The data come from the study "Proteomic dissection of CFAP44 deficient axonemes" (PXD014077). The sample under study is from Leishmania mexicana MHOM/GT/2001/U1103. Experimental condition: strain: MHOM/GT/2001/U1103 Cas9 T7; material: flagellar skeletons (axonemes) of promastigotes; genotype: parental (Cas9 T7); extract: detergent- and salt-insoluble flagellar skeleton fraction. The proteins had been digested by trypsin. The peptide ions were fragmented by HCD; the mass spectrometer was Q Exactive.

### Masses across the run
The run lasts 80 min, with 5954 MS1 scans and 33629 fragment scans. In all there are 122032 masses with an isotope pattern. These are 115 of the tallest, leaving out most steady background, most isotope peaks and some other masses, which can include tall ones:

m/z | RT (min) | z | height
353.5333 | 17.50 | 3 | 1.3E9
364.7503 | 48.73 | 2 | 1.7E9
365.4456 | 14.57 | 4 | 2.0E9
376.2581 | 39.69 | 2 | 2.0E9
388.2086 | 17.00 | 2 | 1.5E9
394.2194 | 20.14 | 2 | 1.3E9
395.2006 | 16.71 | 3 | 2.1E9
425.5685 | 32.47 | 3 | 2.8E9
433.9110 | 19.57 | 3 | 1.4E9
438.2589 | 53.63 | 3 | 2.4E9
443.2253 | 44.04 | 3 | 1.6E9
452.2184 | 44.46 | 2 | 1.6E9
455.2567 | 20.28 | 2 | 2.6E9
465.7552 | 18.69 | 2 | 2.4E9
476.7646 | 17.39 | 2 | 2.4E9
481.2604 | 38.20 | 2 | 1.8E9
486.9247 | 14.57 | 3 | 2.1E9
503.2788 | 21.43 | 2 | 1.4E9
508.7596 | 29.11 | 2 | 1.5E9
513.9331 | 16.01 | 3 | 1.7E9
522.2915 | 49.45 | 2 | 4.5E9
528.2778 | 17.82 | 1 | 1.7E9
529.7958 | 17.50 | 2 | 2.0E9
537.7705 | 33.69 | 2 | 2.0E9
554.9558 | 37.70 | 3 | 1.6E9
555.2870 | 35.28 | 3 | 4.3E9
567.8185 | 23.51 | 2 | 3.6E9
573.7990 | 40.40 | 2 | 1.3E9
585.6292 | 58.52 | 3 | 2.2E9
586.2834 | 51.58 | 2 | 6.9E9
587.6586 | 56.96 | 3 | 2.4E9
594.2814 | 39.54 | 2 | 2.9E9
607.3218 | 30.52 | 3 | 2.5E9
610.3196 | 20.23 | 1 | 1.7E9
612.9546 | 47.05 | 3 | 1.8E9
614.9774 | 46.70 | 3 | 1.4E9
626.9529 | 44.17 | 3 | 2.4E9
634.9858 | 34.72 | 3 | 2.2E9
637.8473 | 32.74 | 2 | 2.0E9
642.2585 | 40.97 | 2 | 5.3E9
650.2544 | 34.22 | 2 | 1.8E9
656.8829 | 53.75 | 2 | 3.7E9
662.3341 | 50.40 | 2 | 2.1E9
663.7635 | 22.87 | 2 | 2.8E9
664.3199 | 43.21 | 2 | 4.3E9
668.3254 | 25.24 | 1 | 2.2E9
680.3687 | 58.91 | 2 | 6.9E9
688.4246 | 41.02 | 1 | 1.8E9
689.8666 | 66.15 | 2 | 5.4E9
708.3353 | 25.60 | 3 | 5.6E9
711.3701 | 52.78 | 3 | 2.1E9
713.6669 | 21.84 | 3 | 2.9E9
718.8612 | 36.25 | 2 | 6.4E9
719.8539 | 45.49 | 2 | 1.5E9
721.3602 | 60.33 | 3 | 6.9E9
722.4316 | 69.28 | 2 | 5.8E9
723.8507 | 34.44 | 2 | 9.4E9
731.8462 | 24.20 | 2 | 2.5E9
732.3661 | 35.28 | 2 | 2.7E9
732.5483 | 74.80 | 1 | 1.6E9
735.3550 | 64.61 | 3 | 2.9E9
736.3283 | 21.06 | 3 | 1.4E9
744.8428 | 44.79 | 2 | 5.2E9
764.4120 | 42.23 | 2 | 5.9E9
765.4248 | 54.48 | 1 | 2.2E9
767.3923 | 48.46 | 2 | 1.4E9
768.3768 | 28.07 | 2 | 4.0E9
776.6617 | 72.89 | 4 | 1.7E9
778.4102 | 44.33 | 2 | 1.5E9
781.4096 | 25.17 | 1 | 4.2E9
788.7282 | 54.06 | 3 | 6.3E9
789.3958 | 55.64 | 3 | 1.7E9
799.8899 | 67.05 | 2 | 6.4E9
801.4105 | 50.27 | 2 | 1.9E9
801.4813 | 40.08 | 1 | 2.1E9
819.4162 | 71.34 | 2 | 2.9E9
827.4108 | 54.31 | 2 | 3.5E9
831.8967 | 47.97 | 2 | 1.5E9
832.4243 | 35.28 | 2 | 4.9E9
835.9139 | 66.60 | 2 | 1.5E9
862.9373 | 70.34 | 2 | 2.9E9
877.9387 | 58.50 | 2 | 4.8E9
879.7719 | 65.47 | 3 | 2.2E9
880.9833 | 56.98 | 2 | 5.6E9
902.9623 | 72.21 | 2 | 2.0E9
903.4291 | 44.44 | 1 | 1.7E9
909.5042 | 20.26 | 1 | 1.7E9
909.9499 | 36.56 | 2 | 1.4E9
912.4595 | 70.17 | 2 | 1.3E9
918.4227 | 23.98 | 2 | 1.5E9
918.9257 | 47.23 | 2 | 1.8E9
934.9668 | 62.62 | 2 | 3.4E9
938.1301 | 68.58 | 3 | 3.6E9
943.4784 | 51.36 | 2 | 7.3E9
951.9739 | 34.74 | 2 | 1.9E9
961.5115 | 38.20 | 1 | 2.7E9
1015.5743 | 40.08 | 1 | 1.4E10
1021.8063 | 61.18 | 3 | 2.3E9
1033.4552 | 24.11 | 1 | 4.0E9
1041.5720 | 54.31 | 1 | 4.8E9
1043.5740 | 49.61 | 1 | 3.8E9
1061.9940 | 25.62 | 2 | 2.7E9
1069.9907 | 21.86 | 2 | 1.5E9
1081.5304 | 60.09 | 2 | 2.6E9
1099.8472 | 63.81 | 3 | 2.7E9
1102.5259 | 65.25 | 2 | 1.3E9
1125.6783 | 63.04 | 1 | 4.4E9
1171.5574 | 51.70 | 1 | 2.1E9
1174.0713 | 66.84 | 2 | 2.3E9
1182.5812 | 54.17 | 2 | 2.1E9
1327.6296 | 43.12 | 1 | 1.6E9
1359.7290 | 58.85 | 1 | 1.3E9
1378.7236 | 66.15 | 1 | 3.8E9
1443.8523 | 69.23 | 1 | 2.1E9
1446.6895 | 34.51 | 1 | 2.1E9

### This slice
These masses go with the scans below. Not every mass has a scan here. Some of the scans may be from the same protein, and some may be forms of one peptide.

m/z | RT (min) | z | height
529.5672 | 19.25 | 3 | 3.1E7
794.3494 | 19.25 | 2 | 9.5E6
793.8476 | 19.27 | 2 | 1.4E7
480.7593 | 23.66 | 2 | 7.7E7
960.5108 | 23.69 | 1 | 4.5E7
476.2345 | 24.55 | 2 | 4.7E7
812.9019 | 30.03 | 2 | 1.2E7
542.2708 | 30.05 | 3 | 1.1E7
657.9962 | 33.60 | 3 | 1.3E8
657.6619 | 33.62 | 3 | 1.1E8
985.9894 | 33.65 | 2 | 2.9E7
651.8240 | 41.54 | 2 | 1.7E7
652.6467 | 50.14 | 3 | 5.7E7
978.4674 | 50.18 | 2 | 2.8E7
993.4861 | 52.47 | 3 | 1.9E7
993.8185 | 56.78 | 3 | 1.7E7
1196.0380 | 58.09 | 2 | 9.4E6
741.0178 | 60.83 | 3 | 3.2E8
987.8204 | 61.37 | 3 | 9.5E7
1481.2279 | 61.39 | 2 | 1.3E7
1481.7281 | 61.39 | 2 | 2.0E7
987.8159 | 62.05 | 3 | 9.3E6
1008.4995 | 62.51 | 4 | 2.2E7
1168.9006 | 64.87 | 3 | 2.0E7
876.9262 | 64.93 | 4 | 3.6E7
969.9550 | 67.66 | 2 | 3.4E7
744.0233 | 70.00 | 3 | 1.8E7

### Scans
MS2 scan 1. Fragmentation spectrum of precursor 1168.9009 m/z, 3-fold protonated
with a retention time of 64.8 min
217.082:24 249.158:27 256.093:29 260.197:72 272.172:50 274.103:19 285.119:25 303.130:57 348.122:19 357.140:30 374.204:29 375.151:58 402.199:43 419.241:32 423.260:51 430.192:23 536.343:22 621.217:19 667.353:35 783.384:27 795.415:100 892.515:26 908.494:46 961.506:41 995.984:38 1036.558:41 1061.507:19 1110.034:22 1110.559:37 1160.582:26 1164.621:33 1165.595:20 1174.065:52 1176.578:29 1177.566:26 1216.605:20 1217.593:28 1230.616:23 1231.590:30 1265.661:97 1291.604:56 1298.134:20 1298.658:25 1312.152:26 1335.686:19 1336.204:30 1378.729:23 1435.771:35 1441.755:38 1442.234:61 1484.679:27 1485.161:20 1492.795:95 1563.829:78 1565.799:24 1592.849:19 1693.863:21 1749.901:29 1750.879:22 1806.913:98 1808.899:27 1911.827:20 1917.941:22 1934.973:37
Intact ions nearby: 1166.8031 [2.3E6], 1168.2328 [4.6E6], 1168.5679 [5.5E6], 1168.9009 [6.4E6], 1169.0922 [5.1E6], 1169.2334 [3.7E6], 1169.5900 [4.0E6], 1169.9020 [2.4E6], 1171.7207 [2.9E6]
Assignment: ASDTMDPDAATHAQRLDDVSRELDEVQLYLK as its M+2 isotope - 90%
Source protein: Paraflagellar rod protein (LMXM_07_0310, E9AL41)
Ions assigned: 256.093 b3-H2O, 260.197 y2, 274.103 b3, 348.122 internal-DTM, 357.140 b4-H2O, 375.151 b4, 423.260 y3, 536.343 y4, 621.217 b6, 892.515 y7, 1335.686 y23++, 1492.795 y12, 1911.827 b18

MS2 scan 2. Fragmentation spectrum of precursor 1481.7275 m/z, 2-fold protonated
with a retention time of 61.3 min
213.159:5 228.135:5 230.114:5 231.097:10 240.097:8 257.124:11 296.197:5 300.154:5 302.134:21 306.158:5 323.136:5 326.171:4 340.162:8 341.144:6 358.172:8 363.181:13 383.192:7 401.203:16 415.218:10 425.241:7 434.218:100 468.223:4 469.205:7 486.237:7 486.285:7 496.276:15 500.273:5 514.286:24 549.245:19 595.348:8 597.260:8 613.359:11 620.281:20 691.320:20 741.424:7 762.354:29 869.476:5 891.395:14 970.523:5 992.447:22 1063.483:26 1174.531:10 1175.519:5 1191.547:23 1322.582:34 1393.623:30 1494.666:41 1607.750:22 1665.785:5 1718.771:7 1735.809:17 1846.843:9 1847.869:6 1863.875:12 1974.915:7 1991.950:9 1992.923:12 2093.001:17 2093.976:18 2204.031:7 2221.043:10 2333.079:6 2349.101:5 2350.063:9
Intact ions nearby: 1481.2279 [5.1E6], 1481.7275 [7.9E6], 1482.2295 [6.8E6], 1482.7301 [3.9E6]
Assignment: VLTEAVQQTQQQLTAMQATEAAADAGMR as its M+1 isotope - 99%
Source protein: Paraflagellar rod protein (LMXM_07_0310, E9AL41)
Ions assigned: 213.159 b2, 228.135 internal-VQ, 230.114 internal-QT, 231.097 internal-TE, 257.124 internal-QQ, 296.197 b3-H2O, 300.154 internal-EAV, 302.134 internal-TEA, 306.158 y2, 340.162 internal-QQT-H2O, 358.172 internal-QQT, 363.181 y3, 401.203 internal-TEAV, 415.218 internal-LTEA, 425.241 b4-H2O, 434.218 y4, 496.276 b5-H2O, 514.286 b5, 549.245 y5, 595.348 b6-H2O, 613.359 b6, 620.281 y6, 691.320 y7, 741.424 b7, 762.354 y8, 869.476 b8, 891.395 y9, 970.523 b9, 992.447 y10, 1063.483 y11, 1174.531 y12-NH3, 1191.547 y12, 1322.582 y13, 1393.623 y14, 1494.666 y15, 1607.750 y16, 1718.771 y17-NH3, 1735.809 y17, 1846.843 y18-NH3, 1863.875 y18, 1974.915 y19-NH3, 1991.950 y19, 2093.001 y20, 2204.031 y21-NH3, 2221.043 y21, 2349.101 y22

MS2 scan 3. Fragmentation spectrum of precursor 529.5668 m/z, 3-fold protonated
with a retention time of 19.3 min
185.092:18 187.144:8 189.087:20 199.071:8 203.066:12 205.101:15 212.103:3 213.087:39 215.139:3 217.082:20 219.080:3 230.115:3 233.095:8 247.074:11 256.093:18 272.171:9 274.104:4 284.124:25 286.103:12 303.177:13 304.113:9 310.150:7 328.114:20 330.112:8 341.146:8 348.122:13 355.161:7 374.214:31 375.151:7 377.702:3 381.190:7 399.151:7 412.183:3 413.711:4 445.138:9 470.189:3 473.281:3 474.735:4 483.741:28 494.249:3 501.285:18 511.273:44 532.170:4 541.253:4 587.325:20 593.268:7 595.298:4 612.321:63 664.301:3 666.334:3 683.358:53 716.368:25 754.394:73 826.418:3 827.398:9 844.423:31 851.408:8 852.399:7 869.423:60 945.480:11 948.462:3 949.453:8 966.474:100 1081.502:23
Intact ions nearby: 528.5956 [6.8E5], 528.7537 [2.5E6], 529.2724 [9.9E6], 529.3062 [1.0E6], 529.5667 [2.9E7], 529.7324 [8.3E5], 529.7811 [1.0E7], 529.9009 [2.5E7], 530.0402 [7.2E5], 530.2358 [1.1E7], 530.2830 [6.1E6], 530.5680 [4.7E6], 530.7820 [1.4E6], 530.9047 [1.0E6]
Assignment: ASDTMDPDAATHAQR - 99%
Source protein: Paraflagellar rod protein (LMXM_07_0310, E9AL41)
Ions assigned: 185.092 internal-DP-CO, 189.087 internal-DT-CO, 199.071 internal-DT-H2O, 203.066 internal-SD, 205.101 internal-TM-CO, 213.087 internal-DP, 217.082 internal-DT, 219.080 internal-MD-CO, 233.095 internal-TM, 247.074 internal-MD, 256.093 b3-H2O, 274.104 b3, 284.124 internal-PDA, 286.103 internal-SDT-H2O, 303.177 y2, 304.113 internal-SDT, 310.150 internal-ATH, 328.114 internal-DPD, 330.112 internal-DTM-H2O, 348.122 internal-DTM, 355.161 internal-PDAA, 374.214 y3, 375.151 b4, 377.702 y7++, 381.190 internal-AATH, 399.151 internal-DPDA, 474.735 y9-H2O++, 483.741 y9++, 494.249 y4-NH3, 511.273 y4, 541.253 y10++, 593.268 internal-PDAATH, 595.298 y5-NH3, 612.321 y5, 666.334 y6-NH3, 683.358 y6, 754.394 y7, 851.408 y8-H2O, 852.399 y8-NH3, 869.423 y8, 948.462 y9-H2O, 949.453 y9-NH3, 966.474 y9, 1081.502 y10

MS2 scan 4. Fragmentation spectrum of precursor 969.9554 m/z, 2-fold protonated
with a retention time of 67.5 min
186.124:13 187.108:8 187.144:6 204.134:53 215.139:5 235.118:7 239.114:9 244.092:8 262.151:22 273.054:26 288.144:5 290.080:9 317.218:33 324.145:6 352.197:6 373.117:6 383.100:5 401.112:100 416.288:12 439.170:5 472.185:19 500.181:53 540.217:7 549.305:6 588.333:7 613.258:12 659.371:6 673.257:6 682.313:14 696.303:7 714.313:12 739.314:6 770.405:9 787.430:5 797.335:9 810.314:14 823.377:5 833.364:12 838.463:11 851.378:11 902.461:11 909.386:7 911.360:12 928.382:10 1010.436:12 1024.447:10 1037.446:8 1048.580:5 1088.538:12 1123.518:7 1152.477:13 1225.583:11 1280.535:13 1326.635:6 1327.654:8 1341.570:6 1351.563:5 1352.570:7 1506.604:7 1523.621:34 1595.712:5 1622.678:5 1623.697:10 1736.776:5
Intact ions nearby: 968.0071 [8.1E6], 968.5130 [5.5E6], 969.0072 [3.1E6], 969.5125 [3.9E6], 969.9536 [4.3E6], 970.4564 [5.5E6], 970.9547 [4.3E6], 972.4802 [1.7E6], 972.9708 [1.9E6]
Assignment: C[Pyro-carbamidomethyl]EQVLTHWDQAGDVLGK - 75% / other - 25%
Source protein: Paraflagellar rod protein (LMXM_07_0310, E9AL41), if the peptide is right
Ions assigned: 186.124 y2-H2O, 187.108 y2-NH3, 187.144 internal-LT-CO, 204.134 y2, 215.139 internal-LT, 239.114 internal-TH, 244.092 internal-DQ, 273.054 b2, 317.218 y3, 324.145 internal-HW, 352.197 internal-LTH, 373.117 a3, 383.100 b3-H2O, 401.112 b3, 416.288 y4, 439.170 internal-HWD, 472.185 a4, 500.181 b4, 540.217 internal-THWD, 588.333 y6, 613.258 b5, 659.371 y7, 696.303 b6-H2O, 714.313 b6, 770.405 y8-NH3, 787.430 y8, 823.377 a7, 833.364 b7-H2O, 851.378 b7, 902.461 y9, 1037.446 b8, 1088.538 y10, 1152.477 b9, 1225.583 y11, 1280.535 b10, 1326.635 y12, 1351.563 b11, 1352.570 b11 isotope, 1506.604 b13-NH3, 1523.621 b13, 1622.678 b14

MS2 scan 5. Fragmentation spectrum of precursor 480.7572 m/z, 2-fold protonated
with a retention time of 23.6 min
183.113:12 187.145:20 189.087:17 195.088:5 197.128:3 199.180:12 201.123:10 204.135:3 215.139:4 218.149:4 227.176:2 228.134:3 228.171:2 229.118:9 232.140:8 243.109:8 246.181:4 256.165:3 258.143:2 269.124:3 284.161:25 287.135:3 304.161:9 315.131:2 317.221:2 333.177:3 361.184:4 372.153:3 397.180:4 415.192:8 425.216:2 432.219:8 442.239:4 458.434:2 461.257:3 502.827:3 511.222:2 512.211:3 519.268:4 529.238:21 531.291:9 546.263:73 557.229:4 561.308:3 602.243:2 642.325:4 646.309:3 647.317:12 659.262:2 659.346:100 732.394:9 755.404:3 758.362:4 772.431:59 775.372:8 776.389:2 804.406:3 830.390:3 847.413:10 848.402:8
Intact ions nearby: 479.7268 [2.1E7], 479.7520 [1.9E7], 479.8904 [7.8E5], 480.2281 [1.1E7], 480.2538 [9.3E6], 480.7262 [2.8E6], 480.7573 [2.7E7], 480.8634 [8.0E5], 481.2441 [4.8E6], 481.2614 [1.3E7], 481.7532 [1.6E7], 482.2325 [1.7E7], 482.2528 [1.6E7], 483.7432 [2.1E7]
Assignment: STLLNQER - 95%
Source protein: Paraflagellar rod protein (LMXM_07_0310, E9AL41)
Ions assigned: 187.145 internal-TL-CO, 189.087 b2, 197.128 internal-TL-H2O, 199.180 internal-LL-CO, 215.139 internal-TL, 227.176 internal-LL, 228.134 internal-LN, 243.109 internal-NQ, 284.161 b3-H2O, 287.135 y2-NH3, 304.161 y2, 372.153 internal-NQE, 415.192 y3-NH3, 432.219 y3, 529.238 y4-NH3, 546.263 y4, 642.325 y5-NH3, 659.346 y5, 755.404 y6-NH3, 772.431 y6

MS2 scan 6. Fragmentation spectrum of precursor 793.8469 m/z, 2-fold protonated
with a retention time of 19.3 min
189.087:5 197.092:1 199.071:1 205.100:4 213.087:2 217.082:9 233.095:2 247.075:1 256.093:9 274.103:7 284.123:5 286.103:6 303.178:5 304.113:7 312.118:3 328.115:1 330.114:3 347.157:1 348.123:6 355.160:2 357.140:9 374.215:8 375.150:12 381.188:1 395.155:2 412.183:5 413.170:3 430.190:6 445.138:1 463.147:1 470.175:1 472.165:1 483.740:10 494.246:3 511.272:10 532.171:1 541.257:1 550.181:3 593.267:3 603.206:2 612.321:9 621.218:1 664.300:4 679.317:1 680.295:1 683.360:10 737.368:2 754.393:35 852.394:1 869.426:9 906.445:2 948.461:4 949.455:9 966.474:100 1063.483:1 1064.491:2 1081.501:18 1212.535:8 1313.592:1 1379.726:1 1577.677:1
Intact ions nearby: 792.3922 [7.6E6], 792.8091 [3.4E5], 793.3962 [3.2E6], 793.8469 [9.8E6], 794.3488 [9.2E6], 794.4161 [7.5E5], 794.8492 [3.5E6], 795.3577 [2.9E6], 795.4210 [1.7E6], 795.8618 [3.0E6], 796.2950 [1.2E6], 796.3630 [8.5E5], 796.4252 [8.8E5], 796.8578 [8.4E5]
Same neutral mass as scan 3, at another charge and at about the same time. Shared peaks include that scan's y5, y6, y7, y8, y9, y9++, y10 and y10++.
Assignment: ASDTMDPDAATHAQR - 99%
Source protein: Paraflagellar rod protein (LMXM_07_0310, E9AL41)
Ions assigned: 189.087 internal-DT-CO, 199.071 internal-DT-H2O, 205.100 internal-TM-CO, 213.087 internal-DP, 217.082 internal-DT, 233.095 internal-TM, 247.075 internal-MD, 256.093 b3-H2O, 274.103 b3, 284.123 internal-PDA, 286.103 internal-SDT-H2O, 303.178 y2, 304.113 internal-SDT, 328.115 internal-DPD, 330.114 internal-DTM-H2O, 347.157 a4, 348.123 internal-DTM, 355.160 internal-PDAA, 357.140 b4-H2O, 374.215 y3, 375.150 b4, 381.188 internal-AATH, 463.147 internal-DTMD, 483.740 y9++, 494.246 y4-NH3, 511.272 y4, 541.257 y10++, 593.267 internal-PDAATH, 603.206 b6-H2O, 612.321 y5, 621.218 b6, 683.360 y6, 737.368 y7-NH3, 754.393 y7, 852.394 y8-NH3, 869.426 y8, 948.461 y9-H2O, 949.455 y9-NH3, 966.474 y9, 1063.483 y10-H2O, 1081.501 y10, 1212.535 y11, 1313.592 y12

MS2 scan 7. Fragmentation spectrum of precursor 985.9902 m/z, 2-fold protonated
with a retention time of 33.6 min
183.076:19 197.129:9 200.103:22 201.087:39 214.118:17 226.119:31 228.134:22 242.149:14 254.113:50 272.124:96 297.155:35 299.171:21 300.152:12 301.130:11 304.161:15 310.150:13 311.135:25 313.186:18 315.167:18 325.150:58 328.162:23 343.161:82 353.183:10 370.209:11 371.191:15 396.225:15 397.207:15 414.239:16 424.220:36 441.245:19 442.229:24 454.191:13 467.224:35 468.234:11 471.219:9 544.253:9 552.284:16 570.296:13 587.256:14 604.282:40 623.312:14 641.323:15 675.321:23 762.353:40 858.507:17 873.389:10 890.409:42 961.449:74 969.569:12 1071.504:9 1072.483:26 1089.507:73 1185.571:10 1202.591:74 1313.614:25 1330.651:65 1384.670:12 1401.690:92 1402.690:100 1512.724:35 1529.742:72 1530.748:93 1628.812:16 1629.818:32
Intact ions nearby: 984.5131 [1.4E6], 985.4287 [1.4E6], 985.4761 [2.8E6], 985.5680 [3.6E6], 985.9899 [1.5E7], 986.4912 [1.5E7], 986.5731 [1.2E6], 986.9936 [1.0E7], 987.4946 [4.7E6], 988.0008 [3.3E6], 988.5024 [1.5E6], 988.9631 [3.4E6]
Assignment: EAAAVQAQLQAQSAHYER - 99%
Source protein: Paraflagellar rod protein (LMXM_07_0310, E9AL41)
Ions assigned: 183.076 b2-H2O, 200.103 internal-QA, 201.087 b2, 214.118 internal-AAA, 228.134 internal-VQ, 242.149 internal-QL, 254.113 b3-H2O, 272.124 b3, 299.171 internal-AVQ, 301.130 internal-HY, 304.161 y2, 313.186 internal-AQL, 315.167 a4, 325.150 b4-H2O, 328.162 internal-QAQ, 343.161 b4, 370.209 internal-QLQ, 424.220 b5-H2O, 441.245 internal-QAQL, 442.229 b5, 467.224 y3, 587.256 y4-NH3, 604.282 y4, 623.312 b7-H2O, 641.323 b7, 675.321 y5, 762.353 y6, 873.389 y7-NH3, 890.409 y7, 961.449 y8, 1071.504 y9-H2O, 1072.483 y9-NH3, 1089.507 y9, 1185.571 y10-NH3, 1202.591 y10, 1313.614 y11-NH3, 1330.651 y11, 1384.670 y12-NH3, 1401.690 y12, 1402.690 y12 isotope, 1512.724 y13-NH3, 1529.742 y13, 1530.748 y13 isotope, 1628.812 y14

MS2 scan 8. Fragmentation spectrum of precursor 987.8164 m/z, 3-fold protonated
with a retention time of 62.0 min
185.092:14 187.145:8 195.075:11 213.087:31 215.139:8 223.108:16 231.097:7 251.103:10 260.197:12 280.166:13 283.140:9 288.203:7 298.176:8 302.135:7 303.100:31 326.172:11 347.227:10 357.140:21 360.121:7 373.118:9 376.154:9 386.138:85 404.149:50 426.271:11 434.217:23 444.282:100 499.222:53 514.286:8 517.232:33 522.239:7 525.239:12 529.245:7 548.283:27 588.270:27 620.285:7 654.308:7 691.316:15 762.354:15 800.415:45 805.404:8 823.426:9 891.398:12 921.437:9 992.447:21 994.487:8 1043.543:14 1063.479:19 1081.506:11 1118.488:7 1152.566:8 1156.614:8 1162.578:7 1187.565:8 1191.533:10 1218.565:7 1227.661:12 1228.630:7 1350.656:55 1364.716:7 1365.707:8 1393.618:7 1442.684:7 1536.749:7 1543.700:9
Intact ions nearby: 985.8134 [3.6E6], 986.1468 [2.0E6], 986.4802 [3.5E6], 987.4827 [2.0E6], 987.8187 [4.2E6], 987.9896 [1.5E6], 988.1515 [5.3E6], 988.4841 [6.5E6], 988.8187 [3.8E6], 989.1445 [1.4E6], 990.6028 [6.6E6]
Assignment: VLTEAVQQTQQQLTAMQATEAAADAGMR - 90%
Source protein: Paraflagellar rod protein (LMXM_07_0310, E9AL41)
Ions assigned: 302.135 y6-NH3++, 434.217 y4, 514.286 b5, 620.285 y6, 691.316 y7, 762.354 y8, 891.398 y9, 992.447 y10, 1063.479 y11, 1191.533 y12, 1393.618 y14

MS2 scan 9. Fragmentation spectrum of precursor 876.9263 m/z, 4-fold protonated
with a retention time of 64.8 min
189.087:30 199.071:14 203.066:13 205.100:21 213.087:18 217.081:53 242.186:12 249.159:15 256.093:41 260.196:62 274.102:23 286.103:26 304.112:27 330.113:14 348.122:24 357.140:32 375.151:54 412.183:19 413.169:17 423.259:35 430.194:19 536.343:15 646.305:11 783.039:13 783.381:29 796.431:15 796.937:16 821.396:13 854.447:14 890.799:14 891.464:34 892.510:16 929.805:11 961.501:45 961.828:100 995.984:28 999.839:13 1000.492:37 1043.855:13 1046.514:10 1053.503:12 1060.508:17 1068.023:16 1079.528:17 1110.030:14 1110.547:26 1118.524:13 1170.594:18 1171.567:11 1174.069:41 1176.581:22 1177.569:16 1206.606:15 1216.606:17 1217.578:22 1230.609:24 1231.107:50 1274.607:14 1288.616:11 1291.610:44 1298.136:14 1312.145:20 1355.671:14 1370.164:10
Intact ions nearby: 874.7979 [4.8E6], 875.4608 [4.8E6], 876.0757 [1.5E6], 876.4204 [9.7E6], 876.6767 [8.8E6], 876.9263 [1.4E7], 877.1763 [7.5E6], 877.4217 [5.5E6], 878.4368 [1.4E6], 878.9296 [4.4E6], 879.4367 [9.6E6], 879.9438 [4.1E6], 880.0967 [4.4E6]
Assignment: ASDTMDPDAATHAQRLDDVSRELDEVQLYLK as its M+2 isotope - 85% / other - 15%
Source protein: Paraflagellar rod protein (LMXM_07_0310, E9AL41)
Ions assigned: 242.186 y2-H2O, 256.093 b3-H2O, 260.196 y2, 274.102 b3, 286.103 internal-SDT-H2O, 304.112 internal-SDT, 330.113 internal-DTM-H2O, 348.122 internal-DTM, 357.140 b4-H2O, 375.151 b4, 423.259 y3, 536.343 y4, 796.431 y13++, 796.937 y13++ isotope, 890.799 y23+++, 892.510 y7, 999.839 y26+++

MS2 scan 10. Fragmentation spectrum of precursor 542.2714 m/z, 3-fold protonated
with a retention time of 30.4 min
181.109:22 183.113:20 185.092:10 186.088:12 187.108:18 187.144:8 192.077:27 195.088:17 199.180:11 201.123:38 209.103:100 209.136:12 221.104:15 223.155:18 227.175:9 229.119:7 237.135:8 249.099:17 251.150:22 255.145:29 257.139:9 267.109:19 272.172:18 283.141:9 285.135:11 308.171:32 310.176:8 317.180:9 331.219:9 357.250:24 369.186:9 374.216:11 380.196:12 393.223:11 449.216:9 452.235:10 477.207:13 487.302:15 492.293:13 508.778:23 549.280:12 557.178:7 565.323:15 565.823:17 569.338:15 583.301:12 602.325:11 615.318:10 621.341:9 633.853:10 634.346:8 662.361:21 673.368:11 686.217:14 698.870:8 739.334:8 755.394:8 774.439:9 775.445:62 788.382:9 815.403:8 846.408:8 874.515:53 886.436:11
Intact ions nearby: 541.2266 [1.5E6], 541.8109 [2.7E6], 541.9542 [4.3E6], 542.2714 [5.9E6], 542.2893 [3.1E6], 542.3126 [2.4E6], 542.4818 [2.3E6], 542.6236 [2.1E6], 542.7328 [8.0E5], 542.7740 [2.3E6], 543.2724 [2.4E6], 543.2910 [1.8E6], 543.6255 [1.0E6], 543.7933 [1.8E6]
Assignment: HLAAVEESDADLAQR - 90%
Source protein: Paraflagellar rod protein (LMXM_07_0310, E9AL41)
Ions assigned: 223.155 a2, 251.150 b2, 374.216 y3, 393.223 b4, 487.302 y4, 492.293 b5, 602.325 y5, 621.341 b6, 673.368 y6, 788.382 y7

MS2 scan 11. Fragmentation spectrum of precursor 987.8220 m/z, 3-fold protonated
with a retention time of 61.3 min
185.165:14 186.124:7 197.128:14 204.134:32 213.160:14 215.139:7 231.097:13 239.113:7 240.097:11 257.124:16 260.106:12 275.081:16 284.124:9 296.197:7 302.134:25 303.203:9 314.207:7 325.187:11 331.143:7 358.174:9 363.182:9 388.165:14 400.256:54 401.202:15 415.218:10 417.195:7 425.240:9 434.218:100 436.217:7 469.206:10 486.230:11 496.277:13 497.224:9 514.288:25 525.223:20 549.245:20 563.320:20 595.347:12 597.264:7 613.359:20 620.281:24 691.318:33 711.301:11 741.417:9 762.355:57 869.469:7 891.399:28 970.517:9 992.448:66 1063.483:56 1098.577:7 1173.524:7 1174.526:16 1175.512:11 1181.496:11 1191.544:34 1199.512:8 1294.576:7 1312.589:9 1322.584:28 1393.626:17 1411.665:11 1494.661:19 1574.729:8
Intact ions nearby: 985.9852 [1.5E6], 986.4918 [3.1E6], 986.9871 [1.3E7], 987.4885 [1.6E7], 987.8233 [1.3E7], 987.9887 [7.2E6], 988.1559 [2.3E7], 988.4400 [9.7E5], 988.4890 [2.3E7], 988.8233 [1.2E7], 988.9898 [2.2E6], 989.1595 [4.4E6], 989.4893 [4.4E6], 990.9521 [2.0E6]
Same precursor as scan 8. Recurring here: scan 8's y6, y7, y8, y9, y10, y11, y12 and y14.
Assignment: VLTEAVQQTQQQLTAMQATEAAADAGMR - 99%
Source protein: Paraflagellar rod protein (LMXM_07_0310, E9AL41)
Ions assigned: 185.165 a2, 197.128 internal-LT-H2O, 213.160 b2, 215.139 internal-LT, 231.097 internal-TE, 257.124 internal-QQ, 260.106 internal-MQ, 296.197 b3-H2O, 302.134 y6-NH3++, 314.207 b3, 331.143 internal-AMQ, 358.174 internal-QQT, 363.182 y3, 401.202 internal-TEAV, 415.218 internal-LTEA, 417.195 y4-NH3, 425.240 b4-H2O, 434.218 y4, 486.230 internal-QQTQ, 496.277 b5-H2O, 514.288 b5, 549.245 y5, 595.347 b6-H2O, 613.359 b6, 620.281 y6, 691.318 y7, 741.417 b7, 762.355 y8, 869.469 b8, 891.399 y9, 970.517 b9, 992.448 y10, 1063.483 y11, 1098.577 b10, 1173.524 y12-H2O, 1174.526 y12-NH3, 1191.544 y12, 1322.584 y13, 1393.626 y14, 1494.661 y15
Probable second peptide in the scan: NC[Carbamidomethyl]LHWLDDGSLVYPVGK/2 at m/z 986.99, with 204.134 y2, 275.081 b2, 303.203 y3, 388.165 b3, 400.256 y4, 525.223 b4, 563.320 y5, 711.301 b5

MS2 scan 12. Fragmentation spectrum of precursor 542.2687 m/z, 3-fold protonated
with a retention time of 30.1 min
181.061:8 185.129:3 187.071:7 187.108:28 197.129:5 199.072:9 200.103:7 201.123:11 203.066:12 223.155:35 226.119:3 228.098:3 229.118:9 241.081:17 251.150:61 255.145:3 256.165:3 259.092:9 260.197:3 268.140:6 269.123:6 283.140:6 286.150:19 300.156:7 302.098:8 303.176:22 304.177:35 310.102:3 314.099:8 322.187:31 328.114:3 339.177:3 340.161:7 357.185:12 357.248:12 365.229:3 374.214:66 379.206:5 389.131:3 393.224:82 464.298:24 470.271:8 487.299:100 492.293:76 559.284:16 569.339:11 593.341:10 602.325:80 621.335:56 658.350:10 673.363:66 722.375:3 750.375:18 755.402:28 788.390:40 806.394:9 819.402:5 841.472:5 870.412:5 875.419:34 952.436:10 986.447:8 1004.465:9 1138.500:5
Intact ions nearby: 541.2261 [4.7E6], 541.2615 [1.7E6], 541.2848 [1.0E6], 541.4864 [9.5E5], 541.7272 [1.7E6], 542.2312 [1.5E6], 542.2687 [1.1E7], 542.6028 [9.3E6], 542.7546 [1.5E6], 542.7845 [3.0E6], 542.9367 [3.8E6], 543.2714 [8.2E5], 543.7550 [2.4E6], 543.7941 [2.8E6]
Same precursor as scan 10 and at about the same time. Recurring here: that scan's b4, b5, b6, y3, y4, y5, y6 and y7.
Assignment: HLAAVEESDADLAQR - 99%
Source protein: Paraflagellar rod protein (LMXM_07_0310, E9AL41)
Ions assigned: 185.129 internal-LA, 187.071 internal-DA, 200.103 internal-AQ, 201.123 internal-VE-CO, 203.066 internal-SD, 223.155 a2, 229.118 internal-VE, 241.081 internal-EE-H2O, 251.150 b2, 256.165 internal-LAA, 259.092 internal-EE, 286.150 y2-NH3, 300.156 internal-AVE, 302.098 internal-DAD, 303.176 y2, 304.177 b3-H2O, 322.187 b3, 357.185 y3-NH3, 365.229 a4, 374.214 y3, 389.131 internal-SDAD, 393.224 b4, 464.298 a5, 470.271 y4-NH3, 487.299 y4, 492.293 b5, 593.341 a6, 602.325 y5, 621.335 b6, 673.363 y6, 750.375 b7, 788.390 y7, 819.402 b8-H2O, 875.419 y8, 952.436 b9, 986.447 y9-H2O, 1004.465 y9, 1138.500 b11

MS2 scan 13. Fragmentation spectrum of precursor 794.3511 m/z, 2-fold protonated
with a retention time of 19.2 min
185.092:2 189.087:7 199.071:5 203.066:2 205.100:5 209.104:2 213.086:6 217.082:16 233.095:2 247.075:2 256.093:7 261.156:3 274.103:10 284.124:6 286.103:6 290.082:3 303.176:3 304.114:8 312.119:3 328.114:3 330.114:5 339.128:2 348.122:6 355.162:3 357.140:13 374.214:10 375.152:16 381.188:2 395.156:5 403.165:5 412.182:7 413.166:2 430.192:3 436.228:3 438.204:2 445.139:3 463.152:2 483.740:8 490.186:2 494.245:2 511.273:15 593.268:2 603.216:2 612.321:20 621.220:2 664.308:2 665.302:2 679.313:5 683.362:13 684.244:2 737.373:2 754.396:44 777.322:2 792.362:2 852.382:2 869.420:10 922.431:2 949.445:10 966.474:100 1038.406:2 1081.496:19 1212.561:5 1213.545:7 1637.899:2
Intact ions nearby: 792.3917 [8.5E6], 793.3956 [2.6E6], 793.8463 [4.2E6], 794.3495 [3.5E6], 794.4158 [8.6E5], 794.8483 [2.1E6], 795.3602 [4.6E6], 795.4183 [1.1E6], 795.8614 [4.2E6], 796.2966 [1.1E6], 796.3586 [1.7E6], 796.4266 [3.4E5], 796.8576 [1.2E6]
Assignment: ASDTMDPDAATHAQR as its M+1 isotope - 99%
Source protein: Paraflagellar rod protein (LMXM_07_0310, E9AL41)
Ions assigned: 185.092 internal-DP-CO, 189.087 internal-DT-CO, 199.071 internal-DT-H2O, 203.066 internal-SD, 205.100 internal-TM-CO, 209.104 internal-HA, 213.086 internal-DP, 217.082 internal-DT, 233.095 internal-TM, 247.075 internal-MD, 256.093 b3-H2O, 274.103 b3, 284.124 internal-PDA, 286.103 internal-SDT-H2O, 303.176 y2, 304.114 internal-SDT, 328.114 internal-DPD, 330.114 internal-DTM-H2O, 348.122 internal-DTM, 355.162 internal-PDAA, 357.140 b4-H2O, 374.214 y3, 375.152 b4, 381.188 internal-AATH, 463.152 internal-DTMD, 483.740 y9++, 494.245 y4-NH3, 511.273 y4, 593.268 internal-PDAATH, 612.321 y5, 621.220 b6, 683.362 y6, 737.373 y7-NH3, 754.396 y7, 869.420 y8, 949.445 y9-NH3, 966.474 y9, 1081.496 y10

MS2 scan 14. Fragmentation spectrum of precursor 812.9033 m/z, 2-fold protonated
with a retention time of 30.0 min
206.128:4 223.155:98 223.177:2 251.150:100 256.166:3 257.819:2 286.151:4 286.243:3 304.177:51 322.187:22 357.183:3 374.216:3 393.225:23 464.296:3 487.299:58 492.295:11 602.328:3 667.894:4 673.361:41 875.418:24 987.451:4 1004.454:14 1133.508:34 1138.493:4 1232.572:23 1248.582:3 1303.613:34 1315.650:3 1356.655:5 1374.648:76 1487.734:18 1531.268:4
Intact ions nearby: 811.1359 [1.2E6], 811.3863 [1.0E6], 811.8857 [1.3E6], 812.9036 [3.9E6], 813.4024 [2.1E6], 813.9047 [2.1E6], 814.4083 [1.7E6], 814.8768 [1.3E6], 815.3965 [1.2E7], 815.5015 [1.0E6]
Same neutral mass as scan 10, in a different charge state and at about the same time. The peaks in common include that scan's b2, b4, b5, y3, y4, y5 and y6.
Assignment: HLAAVEESDADLAQR - 99%
Source protein: Paraflagellar rod protein (LMXM_07_0310, E9AL41)
Ions assigned: 223.155 a2, 251.150 b2, 256.166 internal-LAA, 286.151 y2-NH3, 304.177 b3-H2O, 322.187 b3, 374.216 y3, 393.225 b4, 464.296 a5, 487.299 y4, 492.295 b5, 602.328 y5, 673.361 y6, 875.418 y8, 1133.508 y10, 1138.493 b11, 1232.572 y11, 1303.613 y12, 1374.648 y13, 1487.734 y14

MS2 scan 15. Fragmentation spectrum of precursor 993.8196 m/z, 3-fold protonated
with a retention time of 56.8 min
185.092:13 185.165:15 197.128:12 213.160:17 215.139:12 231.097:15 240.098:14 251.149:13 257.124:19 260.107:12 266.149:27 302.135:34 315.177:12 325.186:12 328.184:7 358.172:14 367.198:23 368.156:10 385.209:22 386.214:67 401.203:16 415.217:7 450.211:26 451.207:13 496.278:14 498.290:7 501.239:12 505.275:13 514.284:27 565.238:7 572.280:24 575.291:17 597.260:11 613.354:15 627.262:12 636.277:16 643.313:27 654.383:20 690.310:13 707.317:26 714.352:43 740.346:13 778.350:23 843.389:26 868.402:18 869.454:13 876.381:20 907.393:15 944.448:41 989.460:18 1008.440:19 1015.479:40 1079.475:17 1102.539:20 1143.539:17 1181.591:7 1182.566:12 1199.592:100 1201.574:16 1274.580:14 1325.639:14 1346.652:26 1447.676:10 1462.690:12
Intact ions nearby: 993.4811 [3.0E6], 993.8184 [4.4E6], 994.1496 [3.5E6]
Assignment: VLTEAVQQTQQQLTAMQATEAAADAGM[Oxidation]R as its M+2 isotope - 85% / other - 15%
Source protein: Paraflagellar rod protein (LMXM_07_0310, E9AL41)
Ions assigned: 185.165 a2, 213.160 b2, 315.177 y3-CH4SO, 386.214 y4-CH4SO, 450.211 y4, 496.278 b5-H2O, 501.239 y5-CH4SO, 514.284 b5, 565.238 y5, 572.280 y6-CH4SO, 613.354 b6, 636.277 y6, 643.313 y7-CH4SO, 707.317 y7, 714.352 y8-CH4SO, 778.350 y8, 843.389 y9-CH4SO, 907.393 y9, 944.448 y10-CH4SO, 1008.440 y10, 1015.479 y11-CH4SO, 1079.475 y11, 1143.539 y12-CH4SO, 1274.580 y13-CH4SO

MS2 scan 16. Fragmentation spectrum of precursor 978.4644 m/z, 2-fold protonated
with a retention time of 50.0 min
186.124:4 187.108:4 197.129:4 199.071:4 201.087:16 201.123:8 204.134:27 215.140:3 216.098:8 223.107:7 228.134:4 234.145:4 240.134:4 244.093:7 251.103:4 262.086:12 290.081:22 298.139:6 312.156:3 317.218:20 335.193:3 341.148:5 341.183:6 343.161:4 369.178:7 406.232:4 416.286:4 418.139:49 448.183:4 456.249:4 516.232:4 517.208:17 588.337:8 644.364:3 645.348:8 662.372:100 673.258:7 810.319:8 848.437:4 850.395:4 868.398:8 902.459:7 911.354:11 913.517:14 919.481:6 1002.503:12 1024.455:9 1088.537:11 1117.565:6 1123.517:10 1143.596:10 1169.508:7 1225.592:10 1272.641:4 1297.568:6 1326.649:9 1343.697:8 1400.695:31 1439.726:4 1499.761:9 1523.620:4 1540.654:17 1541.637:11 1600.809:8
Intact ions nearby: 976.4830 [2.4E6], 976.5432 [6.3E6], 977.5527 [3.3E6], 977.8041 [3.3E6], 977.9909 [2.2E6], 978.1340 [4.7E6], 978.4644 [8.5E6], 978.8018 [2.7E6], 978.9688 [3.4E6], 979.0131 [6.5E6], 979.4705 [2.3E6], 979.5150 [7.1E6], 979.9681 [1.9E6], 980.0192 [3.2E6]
Assignment: C[Carbamidomethyl]EQVLTHWDQAGDVLGK - 99%
Source protein: Paraflagellar rod protein (LMXM_07_0310, E9AL41)
Ions assigned: 186.124 y2-H2O, 187.108 y2-NH3, 204.134 y2, 244.093 internal-AGD, 262.086 a2, 290.081 b2, 317.218 y3, 343.161 internal-AGDV, 416.286 y4, 418.139 b3, 517.208 b4, 588.337 y6, 850.395 b7-H2O, 868.398 b7, 902.459 y9, 1088.537 y10, 1169.508 b9, 1225.592 y11, 1297.568 b10, 1326.649 y12, 1439.726 y13, 1523.620 b13-NH3, 1540.654 b13

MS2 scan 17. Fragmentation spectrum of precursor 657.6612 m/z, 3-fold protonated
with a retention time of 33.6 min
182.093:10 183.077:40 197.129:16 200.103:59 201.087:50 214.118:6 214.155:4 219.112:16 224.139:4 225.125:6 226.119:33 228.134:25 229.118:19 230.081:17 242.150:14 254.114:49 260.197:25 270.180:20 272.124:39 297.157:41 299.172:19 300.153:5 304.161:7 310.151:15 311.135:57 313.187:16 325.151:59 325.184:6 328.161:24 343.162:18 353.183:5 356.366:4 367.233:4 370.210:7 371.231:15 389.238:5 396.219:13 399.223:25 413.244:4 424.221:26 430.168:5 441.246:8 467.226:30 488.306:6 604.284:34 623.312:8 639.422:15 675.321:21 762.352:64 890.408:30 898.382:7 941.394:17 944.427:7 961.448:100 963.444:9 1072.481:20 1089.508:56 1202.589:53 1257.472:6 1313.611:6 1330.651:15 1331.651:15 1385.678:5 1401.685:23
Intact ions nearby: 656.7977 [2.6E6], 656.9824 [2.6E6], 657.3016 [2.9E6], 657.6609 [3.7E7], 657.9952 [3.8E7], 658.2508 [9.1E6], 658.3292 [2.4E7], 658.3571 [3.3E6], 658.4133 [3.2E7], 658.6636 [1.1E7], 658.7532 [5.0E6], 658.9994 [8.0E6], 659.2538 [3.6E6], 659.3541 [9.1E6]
Same neutral mass as scan 7, in a different charge state and at about the same time. Shared peaks include scan 7's y5, y6, y7, y8, y9, y10, y11 and y12.
Assignment: EAAAVQAQLQAQSAHYER - 99%
Source protein: Paraflagellar rod protein (LMXM_07_0310, E9AL41)
Ions assigned: 183.077 b2-H2O, 200.103 internal-QA, 201.087 b2, 214.118 internal-AAA, 214.155 internal-QL-CO, 228.134 internal-VQ, 242.150 internal-QL, 254.114 b3-H2O, 272.124 b3, 299.172 internal-AVQ, 304.161 y2, 313.187 internal-AQL, 325.151 b4-H2O, 328.161 internal-QAQ, 343.162 b4, 370.210 internal-QLQ, 424.221 b5-H2O, 441.246 internal-QAQL, 467.226 y3, 604.284 y4, 623.312 b7-H2O, 675.321 y5, 762.352 y6, 890.408 y7, 944.427 y8-NH3, 961.448 y8, 1072.481 y9-NH3, 1089.508 y9, 1202.589 y10, 1330.651 y11, 1331.651 y11 isotope, 1401.685 y12

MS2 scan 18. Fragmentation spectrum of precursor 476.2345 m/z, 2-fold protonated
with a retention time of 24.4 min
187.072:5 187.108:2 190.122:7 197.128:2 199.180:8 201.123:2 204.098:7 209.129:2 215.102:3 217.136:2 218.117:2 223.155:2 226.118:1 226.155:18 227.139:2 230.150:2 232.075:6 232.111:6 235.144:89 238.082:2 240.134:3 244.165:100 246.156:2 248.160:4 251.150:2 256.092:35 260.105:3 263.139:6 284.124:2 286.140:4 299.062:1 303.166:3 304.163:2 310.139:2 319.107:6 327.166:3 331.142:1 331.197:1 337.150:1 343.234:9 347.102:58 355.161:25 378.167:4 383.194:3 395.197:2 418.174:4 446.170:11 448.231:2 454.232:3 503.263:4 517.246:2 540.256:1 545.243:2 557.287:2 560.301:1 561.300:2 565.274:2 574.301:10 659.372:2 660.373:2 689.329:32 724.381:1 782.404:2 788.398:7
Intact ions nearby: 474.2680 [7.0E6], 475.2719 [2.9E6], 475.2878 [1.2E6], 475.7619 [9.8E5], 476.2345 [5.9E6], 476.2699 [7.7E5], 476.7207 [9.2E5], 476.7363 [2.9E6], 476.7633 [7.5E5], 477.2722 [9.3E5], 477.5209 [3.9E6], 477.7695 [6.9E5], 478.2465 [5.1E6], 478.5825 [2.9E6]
Assignment: YVDAC[Carbamidomethyl]VPK - 99%
Source protein: Paraflagellar rod protein (LMXM_07_0310, E9AL41)
Ions assigned: 187.072 internal-DA, 187.108 internal-VD-CO, 197.128 internal-VP, 215.102 internal-VD, 226.155 y2-H2O, 227.139 y2-NH3, 232.075 internal-AC[Carbamidomethyl], 232.111 internal-C[Carbamidomethyl]V-CO, 235.144 a2, 244.165 y2, 260.105 internal-C[Carbamidomethyl]V, 263.139 b2, 286.140 internal-VDA, 331.142 internal-AC[Carbamidomethyl]V, 343.234 y3, 347.102 internal-DAC[Carbamidomethyl], 378.167 b3, 446.170 internal-VDAC[Carbamidomethyl], 503.263 y4, 574.301 y5, 689.329 y6, 788.398 y7

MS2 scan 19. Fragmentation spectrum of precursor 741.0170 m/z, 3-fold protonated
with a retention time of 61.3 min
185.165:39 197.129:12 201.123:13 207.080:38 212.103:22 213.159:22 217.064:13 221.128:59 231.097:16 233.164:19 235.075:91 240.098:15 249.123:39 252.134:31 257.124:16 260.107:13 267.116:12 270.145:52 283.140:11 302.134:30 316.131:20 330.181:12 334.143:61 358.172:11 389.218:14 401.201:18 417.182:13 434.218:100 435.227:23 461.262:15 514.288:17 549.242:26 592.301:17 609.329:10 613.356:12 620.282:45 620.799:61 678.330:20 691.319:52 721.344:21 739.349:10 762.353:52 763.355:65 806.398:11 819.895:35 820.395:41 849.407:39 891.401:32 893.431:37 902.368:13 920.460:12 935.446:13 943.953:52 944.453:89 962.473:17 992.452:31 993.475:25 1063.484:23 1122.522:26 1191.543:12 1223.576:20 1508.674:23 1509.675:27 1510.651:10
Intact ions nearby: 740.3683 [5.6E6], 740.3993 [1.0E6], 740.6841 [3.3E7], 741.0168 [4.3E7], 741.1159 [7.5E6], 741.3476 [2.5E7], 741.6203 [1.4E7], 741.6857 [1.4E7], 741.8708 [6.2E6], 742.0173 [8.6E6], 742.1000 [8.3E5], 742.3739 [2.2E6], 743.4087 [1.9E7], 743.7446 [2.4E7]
Relative to scan 8, the neutral mass is about 740.40 Da lighter. Shared peaks include scan 8's y4, y6, y7, y8, y9, y10, y11 and y12.
Assignment: QTQQQLTAMQATEAAADAGMR - 99%
Source protein: Paraflagellar rod protein (LMXM_07_0310, E9AL41)
Ions assigned: 212.103 b2-H2O, 260.107 internal-AGM, 302.134 y6-NH3++, 330.181 a3, 358.172 b3, 434.218 y4, 549.242 y5, 620.282 y6, 691.319 y7, 762.353 y8, 891.401 y9, 992.452 y10, 1063.484 y11, 1191.543 y12

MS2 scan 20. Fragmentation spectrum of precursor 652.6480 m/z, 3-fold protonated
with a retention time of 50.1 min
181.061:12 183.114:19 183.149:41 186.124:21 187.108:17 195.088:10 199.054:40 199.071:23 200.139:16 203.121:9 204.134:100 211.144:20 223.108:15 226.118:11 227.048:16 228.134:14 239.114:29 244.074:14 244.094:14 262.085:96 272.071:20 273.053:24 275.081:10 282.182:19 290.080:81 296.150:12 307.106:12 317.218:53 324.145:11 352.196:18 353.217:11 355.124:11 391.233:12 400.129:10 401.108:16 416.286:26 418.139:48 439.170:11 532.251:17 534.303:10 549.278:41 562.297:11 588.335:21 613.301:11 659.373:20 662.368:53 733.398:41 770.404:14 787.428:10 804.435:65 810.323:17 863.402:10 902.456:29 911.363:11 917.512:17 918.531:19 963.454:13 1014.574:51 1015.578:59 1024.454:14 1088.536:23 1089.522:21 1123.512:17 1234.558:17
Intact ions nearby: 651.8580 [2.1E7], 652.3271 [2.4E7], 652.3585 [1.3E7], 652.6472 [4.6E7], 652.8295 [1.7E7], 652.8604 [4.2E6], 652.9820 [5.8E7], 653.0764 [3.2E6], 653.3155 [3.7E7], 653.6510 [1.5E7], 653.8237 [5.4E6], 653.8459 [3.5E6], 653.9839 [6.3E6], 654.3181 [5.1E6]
Same neutral mass as scan 16, in a different charge state and at about the same time. The peaks in common include that scan's b2, b3, y2, y3, y4, y6, y9 and y10.
Assignment: C[Carbamidomethyl]EQVLTHWDQAGDVLGK - 99%
Source protein: Paraflagellar rod protein (LMXM_07_0310, E9AL41)
Ions assigned: 186.124 y2-H2O, 187.108 y2-NH3, 204.134 y2, 244.094 internal-AGD, 262.085 a2, 272.071 b2-H2O, 290.080 b2, 317.218 y3, 352.196 internal-LTH, 400.129 b3-H2O, 401.108 b3-NH3, 416.286 y4, 418.139 b3, 439.170 internal-HWD, 588.335 y6, 613.301 y11++, 659.373 y7, 770.404 y8-NH3, 787.428 y8, 902.456 y9, 1088.536 y10
Probable second peptide in the scan: EC[Carbamidomethyl]PLAALPNYR/2 at m/z 652.33, with 549.278 y4, 733.398 y6, 804.435 y7, 1014.574 y9

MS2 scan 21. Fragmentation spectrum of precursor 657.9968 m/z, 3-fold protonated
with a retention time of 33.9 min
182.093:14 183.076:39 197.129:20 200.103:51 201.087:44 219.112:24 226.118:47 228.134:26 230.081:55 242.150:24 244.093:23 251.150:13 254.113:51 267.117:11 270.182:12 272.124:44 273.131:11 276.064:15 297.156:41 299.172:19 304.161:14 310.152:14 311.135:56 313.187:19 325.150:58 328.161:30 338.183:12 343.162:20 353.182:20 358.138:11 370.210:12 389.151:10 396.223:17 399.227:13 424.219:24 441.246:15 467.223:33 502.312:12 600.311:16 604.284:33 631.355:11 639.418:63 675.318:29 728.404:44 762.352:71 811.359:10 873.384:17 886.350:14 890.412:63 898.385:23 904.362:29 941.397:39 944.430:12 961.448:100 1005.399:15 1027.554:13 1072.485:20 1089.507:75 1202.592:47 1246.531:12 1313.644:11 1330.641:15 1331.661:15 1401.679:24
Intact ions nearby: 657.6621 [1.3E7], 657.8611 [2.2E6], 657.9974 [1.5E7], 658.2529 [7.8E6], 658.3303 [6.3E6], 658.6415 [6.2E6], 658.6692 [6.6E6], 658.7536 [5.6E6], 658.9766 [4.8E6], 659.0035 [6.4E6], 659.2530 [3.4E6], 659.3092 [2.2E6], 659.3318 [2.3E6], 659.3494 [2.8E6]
Assignment: EAAAVQAQLQAQSAHYER as its M+1 isotope - 99%
Source protein: Paraflagellar rod protein (LMXM_07_0310, E9AL41)
Ions assigned: 183.076 b2-H2O, 200.103 internal-QA, 201.087 b2, 228.134 internal-VQ, 242.150 internal-QL, 254.113 b3-H2O, 272.124 b3, 299.172 internal-AVQ, 304.161 y2, 313.187 internal-AQL, 325.150 b4-H2O, 328.161 internal-QAQ, 343.162 b4, 370.210 internal-QLQ, 424.219 b5-H2O, 441.246 internal-QAQL, 467.223 y3, 604.284 y4, 675.318 y5, 762.352 y6, 873.384 y7-NH3, 890.412 y7, 944.430 y8-NH3, 961.448 y8, 1072.485 y9-NH3, 1089.507 y9, 1202.592 y10, 1330.641 y11, 1401.679 y12

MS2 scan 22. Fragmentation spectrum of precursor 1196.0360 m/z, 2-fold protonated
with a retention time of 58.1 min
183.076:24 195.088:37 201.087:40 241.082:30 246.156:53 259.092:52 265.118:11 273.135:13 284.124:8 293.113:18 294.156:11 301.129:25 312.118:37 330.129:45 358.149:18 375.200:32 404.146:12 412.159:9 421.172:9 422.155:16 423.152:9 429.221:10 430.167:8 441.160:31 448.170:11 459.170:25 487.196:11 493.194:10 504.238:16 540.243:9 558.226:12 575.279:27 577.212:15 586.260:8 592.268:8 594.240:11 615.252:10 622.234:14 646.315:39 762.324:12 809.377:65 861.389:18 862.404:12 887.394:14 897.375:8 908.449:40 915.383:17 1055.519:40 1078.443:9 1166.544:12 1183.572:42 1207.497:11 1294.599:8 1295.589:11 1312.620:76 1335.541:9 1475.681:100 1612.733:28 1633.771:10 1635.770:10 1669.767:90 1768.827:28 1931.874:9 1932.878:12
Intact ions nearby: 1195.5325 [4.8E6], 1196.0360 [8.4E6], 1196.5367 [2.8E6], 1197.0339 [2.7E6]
Assignment: EAEEYVGHYEQFVYAAEEAR as its M+1 isotope - 99%
Source protein: Paraflagellar rod protein (LMXM_07_0310, E9AL41)
Ions assigned: 183.076 b2-H2O, 195.088 internal-GH, 201.087 b2, 241.082 internal-EE-H2O, 246.156 y2, 259.092 internal-EE, 265.118 internal-EY-CO, 273.135 internal-HY-CO, 293.113 internal-EY, 294.156 internal-VGH, 301.129 internal-HY, 312.118 b3-H2O, 330.129 b3, 358.149 internal-GHY, 375.200 y3, 404.146 internal-EEY-H2O, 421.172 internal-YEQ, 422.155 internal-EEY, 441.160 b4-H2O, 459.170 b4, 487.196 internal-GHYE, 493.194 internal-AEEY, 504.238 y4, 558.226 internal-HYEQ, 575.279 y5, 594.240 a5, 622.234 b5, 646.315 y6, 809.377 y7, 887.394 a8, 897.375 b8-H2O, 908.449 y8, 915.383 b8, 1055.519 y9, 1078.443 b9, 1166.544 y10-NH3, 1183.572 y10, 1207.497 b10, 1294.599 y11-H2O, 1295.589 y11-NH3, 1312.620 y11, 1335.541 b11, 1475.681 y12, 1612.733 y13, 1669.767 y14, 1768.827 y15, 1931.874 y16, 1932.878 y16 isotope

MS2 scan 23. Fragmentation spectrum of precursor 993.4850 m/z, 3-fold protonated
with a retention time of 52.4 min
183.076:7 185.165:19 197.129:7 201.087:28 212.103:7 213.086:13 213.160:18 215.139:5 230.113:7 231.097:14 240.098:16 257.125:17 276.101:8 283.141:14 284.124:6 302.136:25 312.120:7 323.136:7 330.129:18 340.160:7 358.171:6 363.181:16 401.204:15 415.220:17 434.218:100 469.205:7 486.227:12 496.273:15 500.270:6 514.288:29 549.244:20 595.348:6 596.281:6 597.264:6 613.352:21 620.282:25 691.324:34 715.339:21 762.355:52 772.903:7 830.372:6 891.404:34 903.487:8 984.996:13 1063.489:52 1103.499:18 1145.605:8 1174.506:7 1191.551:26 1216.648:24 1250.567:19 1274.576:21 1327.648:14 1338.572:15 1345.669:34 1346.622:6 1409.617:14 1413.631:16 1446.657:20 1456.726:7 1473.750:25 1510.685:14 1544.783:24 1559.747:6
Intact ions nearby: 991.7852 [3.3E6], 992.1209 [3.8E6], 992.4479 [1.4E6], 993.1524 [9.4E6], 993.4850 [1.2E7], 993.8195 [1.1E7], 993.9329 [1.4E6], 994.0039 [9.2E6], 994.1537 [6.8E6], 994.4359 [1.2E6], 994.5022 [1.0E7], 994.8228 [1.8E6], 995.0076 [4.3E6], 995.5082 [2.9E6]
Assignment: VLTEAVQQTQQQLTAM[Oxidation]QATEAAADAGMR as its M+1 isotope - 95%
Source protein: Paraflagellar rod protein (LMXM_07_0310, E9AL41)
Ions assigned: 183.076 internal-EA-H2O, 185.165 a2, 197.129 internal-LT-H2O, 201.087 internal-EA, 212.103 internal-QT-H2O, 213.086 internal-TE-H2O, 213.160 b2, 215.139 internal-LT, 230.113 internal-QT, 231.097 internal-TE, 257.125 internal-QQ, 276.101 internal-M[Oxidation]Q, 302.136 y6-NH3++, 340.160 internal-QQT-H2O, 358.171 internal-QQT, 363.181 y3, 401.204 internal-TEAV, 415.220 internal-LTEA, 434.218 y4, 496.273 b5-H2O, 514.288 b5, 549.244 y5, 595.348 b6-H2O, 596.281 y12++, 613.352 b6, 620.282 y6, 691.324 y7, 762.355 y8, 891.404 y9, 1063.489 y11, 1174.506 y12-NH3, 1191.551 y12, 1274.576 y13-CH4SO, 1338.572 y13, 1409.617 y14, 1446.657 y15-CH4SO, 1510.685 y15, 1559.747 y16-CH4SO

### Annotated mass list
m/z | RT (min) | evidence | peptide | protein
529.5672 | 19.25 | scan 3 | ASDTMDPDAATHAQR | Paraflagellar rod protein (E9AL41)
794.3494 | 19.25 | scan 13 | ASDTMDPDAATHAQR as its M+1 isotope | Paraflagellar rod protein (E9AL41)
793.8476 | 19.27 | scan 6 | ASDTMDPDAATHAQR | Paraflagellar rod protein (E9AL41)
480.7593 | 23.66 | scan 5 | STLLNQER | Paraflagellar rod protein (E9AL41)
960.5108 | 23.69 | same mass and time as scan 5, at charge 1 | STLLNQER | Paraflagellar rod protein (E9AL41)
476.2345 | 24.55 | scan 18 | YVDAC[Carbamidomethyl]VPK | Paraflagellar rod protein (E9AL41)
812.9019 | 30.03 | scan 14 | HLAAVEESDADLAQR | Paraflagellar rod protein (E9AL41)
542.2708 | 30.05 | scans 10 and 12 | HLAAVEESDADLAQR | Paraflagellar rod protein (E9AL41)
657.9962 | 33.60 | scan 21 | EAAAVQAQLQAQSAHYER as its M+1 isotope | Paraflagellar rod protein (E9AL41)
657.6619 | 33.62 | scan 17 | EAAAVQAQLQAQSAHYER | Paraflagellar rod protein (E9AL41)
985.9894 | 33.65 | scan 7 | EAAAVQAQLQAQSAHYER | Paraflagellar rod protein (E9AL41)
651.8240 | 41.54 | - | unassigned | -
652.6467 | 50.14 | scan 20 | C[Carbamidomethyl]EQVLTHWDQAGDVLGK | Paraflagellar rod protein (E9AL41)
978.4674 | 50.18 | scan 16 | C[Carbamidomethyl]EQVLTHWDQAGDVLGK | Paraflagellar rod protein (E9AL41)
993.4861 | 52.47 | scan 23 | VLTEAVQQTQQQLTAM[Oxidation]QATEAAADAGMR as its M+1 isotope | Paraflagellar rod protein (E9AL41)
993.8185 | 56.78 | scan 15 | VLTEAVQQTQQQLTAMQATEAAADAGM[Oxidation]R as its M+2 isotope | Paraflagellar rod protein (E9AL41)
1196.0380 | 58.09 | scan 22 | EAEEYVGHYEQFVYAAEEAR as its M+1 isotope | Paraflagellar rod protein (E9AL41)
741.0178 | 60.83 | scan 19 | QTQQQLTAMQATEAAADAGMR | Paraflagellar rod protein (E9AL41)
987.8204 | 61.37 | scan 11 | VLTEAVQQTQQQLTAMQATEAAADAGMR | Paraflagellar rod protein (E9AL41)
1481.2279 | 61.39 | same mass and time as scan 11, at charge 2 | VLTEAVQQTQQQLTAMQATEAAADAGMR | Paraflagellar rod protein (E9AL41)
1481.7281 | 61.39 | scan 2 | VLTEAVQQTQQQLTAMQATEAAADAGMR as its M+1 isotope | Paraflagellar rod protein (E9AL41)
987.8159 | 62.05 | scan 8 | VLTEAVQQTQQQLTAMQATEAAADAGMR | Paraflagellar rod protein (E9AL41)
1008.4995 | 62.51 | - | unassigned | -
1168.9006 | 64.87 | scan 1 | ASDTMDPDAATHAQRLDDVSRELDEVQLYLK as its M+2 isotope | Paraflagellar rod protein (E9AL41)
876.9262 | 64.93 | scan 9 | ASDTMDPDAATHAQRLDDVSRELDEVQLYLK as its M+2 isotope | Paraflagellar rod protein (E9AL41)
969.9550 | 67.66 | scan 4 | C[Pyro-carbamidomethyl]EQVLTHWDQAGDVLGK (uncertain) | Paraflagellar rod protein (E9AL41), if the peptide is right
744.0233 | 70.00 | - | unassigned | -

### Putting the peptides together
- Scans 1, 2, 3, 5, 6, 7, 8, 9, 10, 11, 12, 13, 14, 15, 16, 17, 18, 19, 20, 21, 22 and 23: 10 peptides of Paraflagellar rod protein (LMXM_07_0310, E9AL41). These scans cover residues 422-449, 497-514, 518-542, 546-580 and 596-634 of its 808 residues. Scan 4 may belong here too.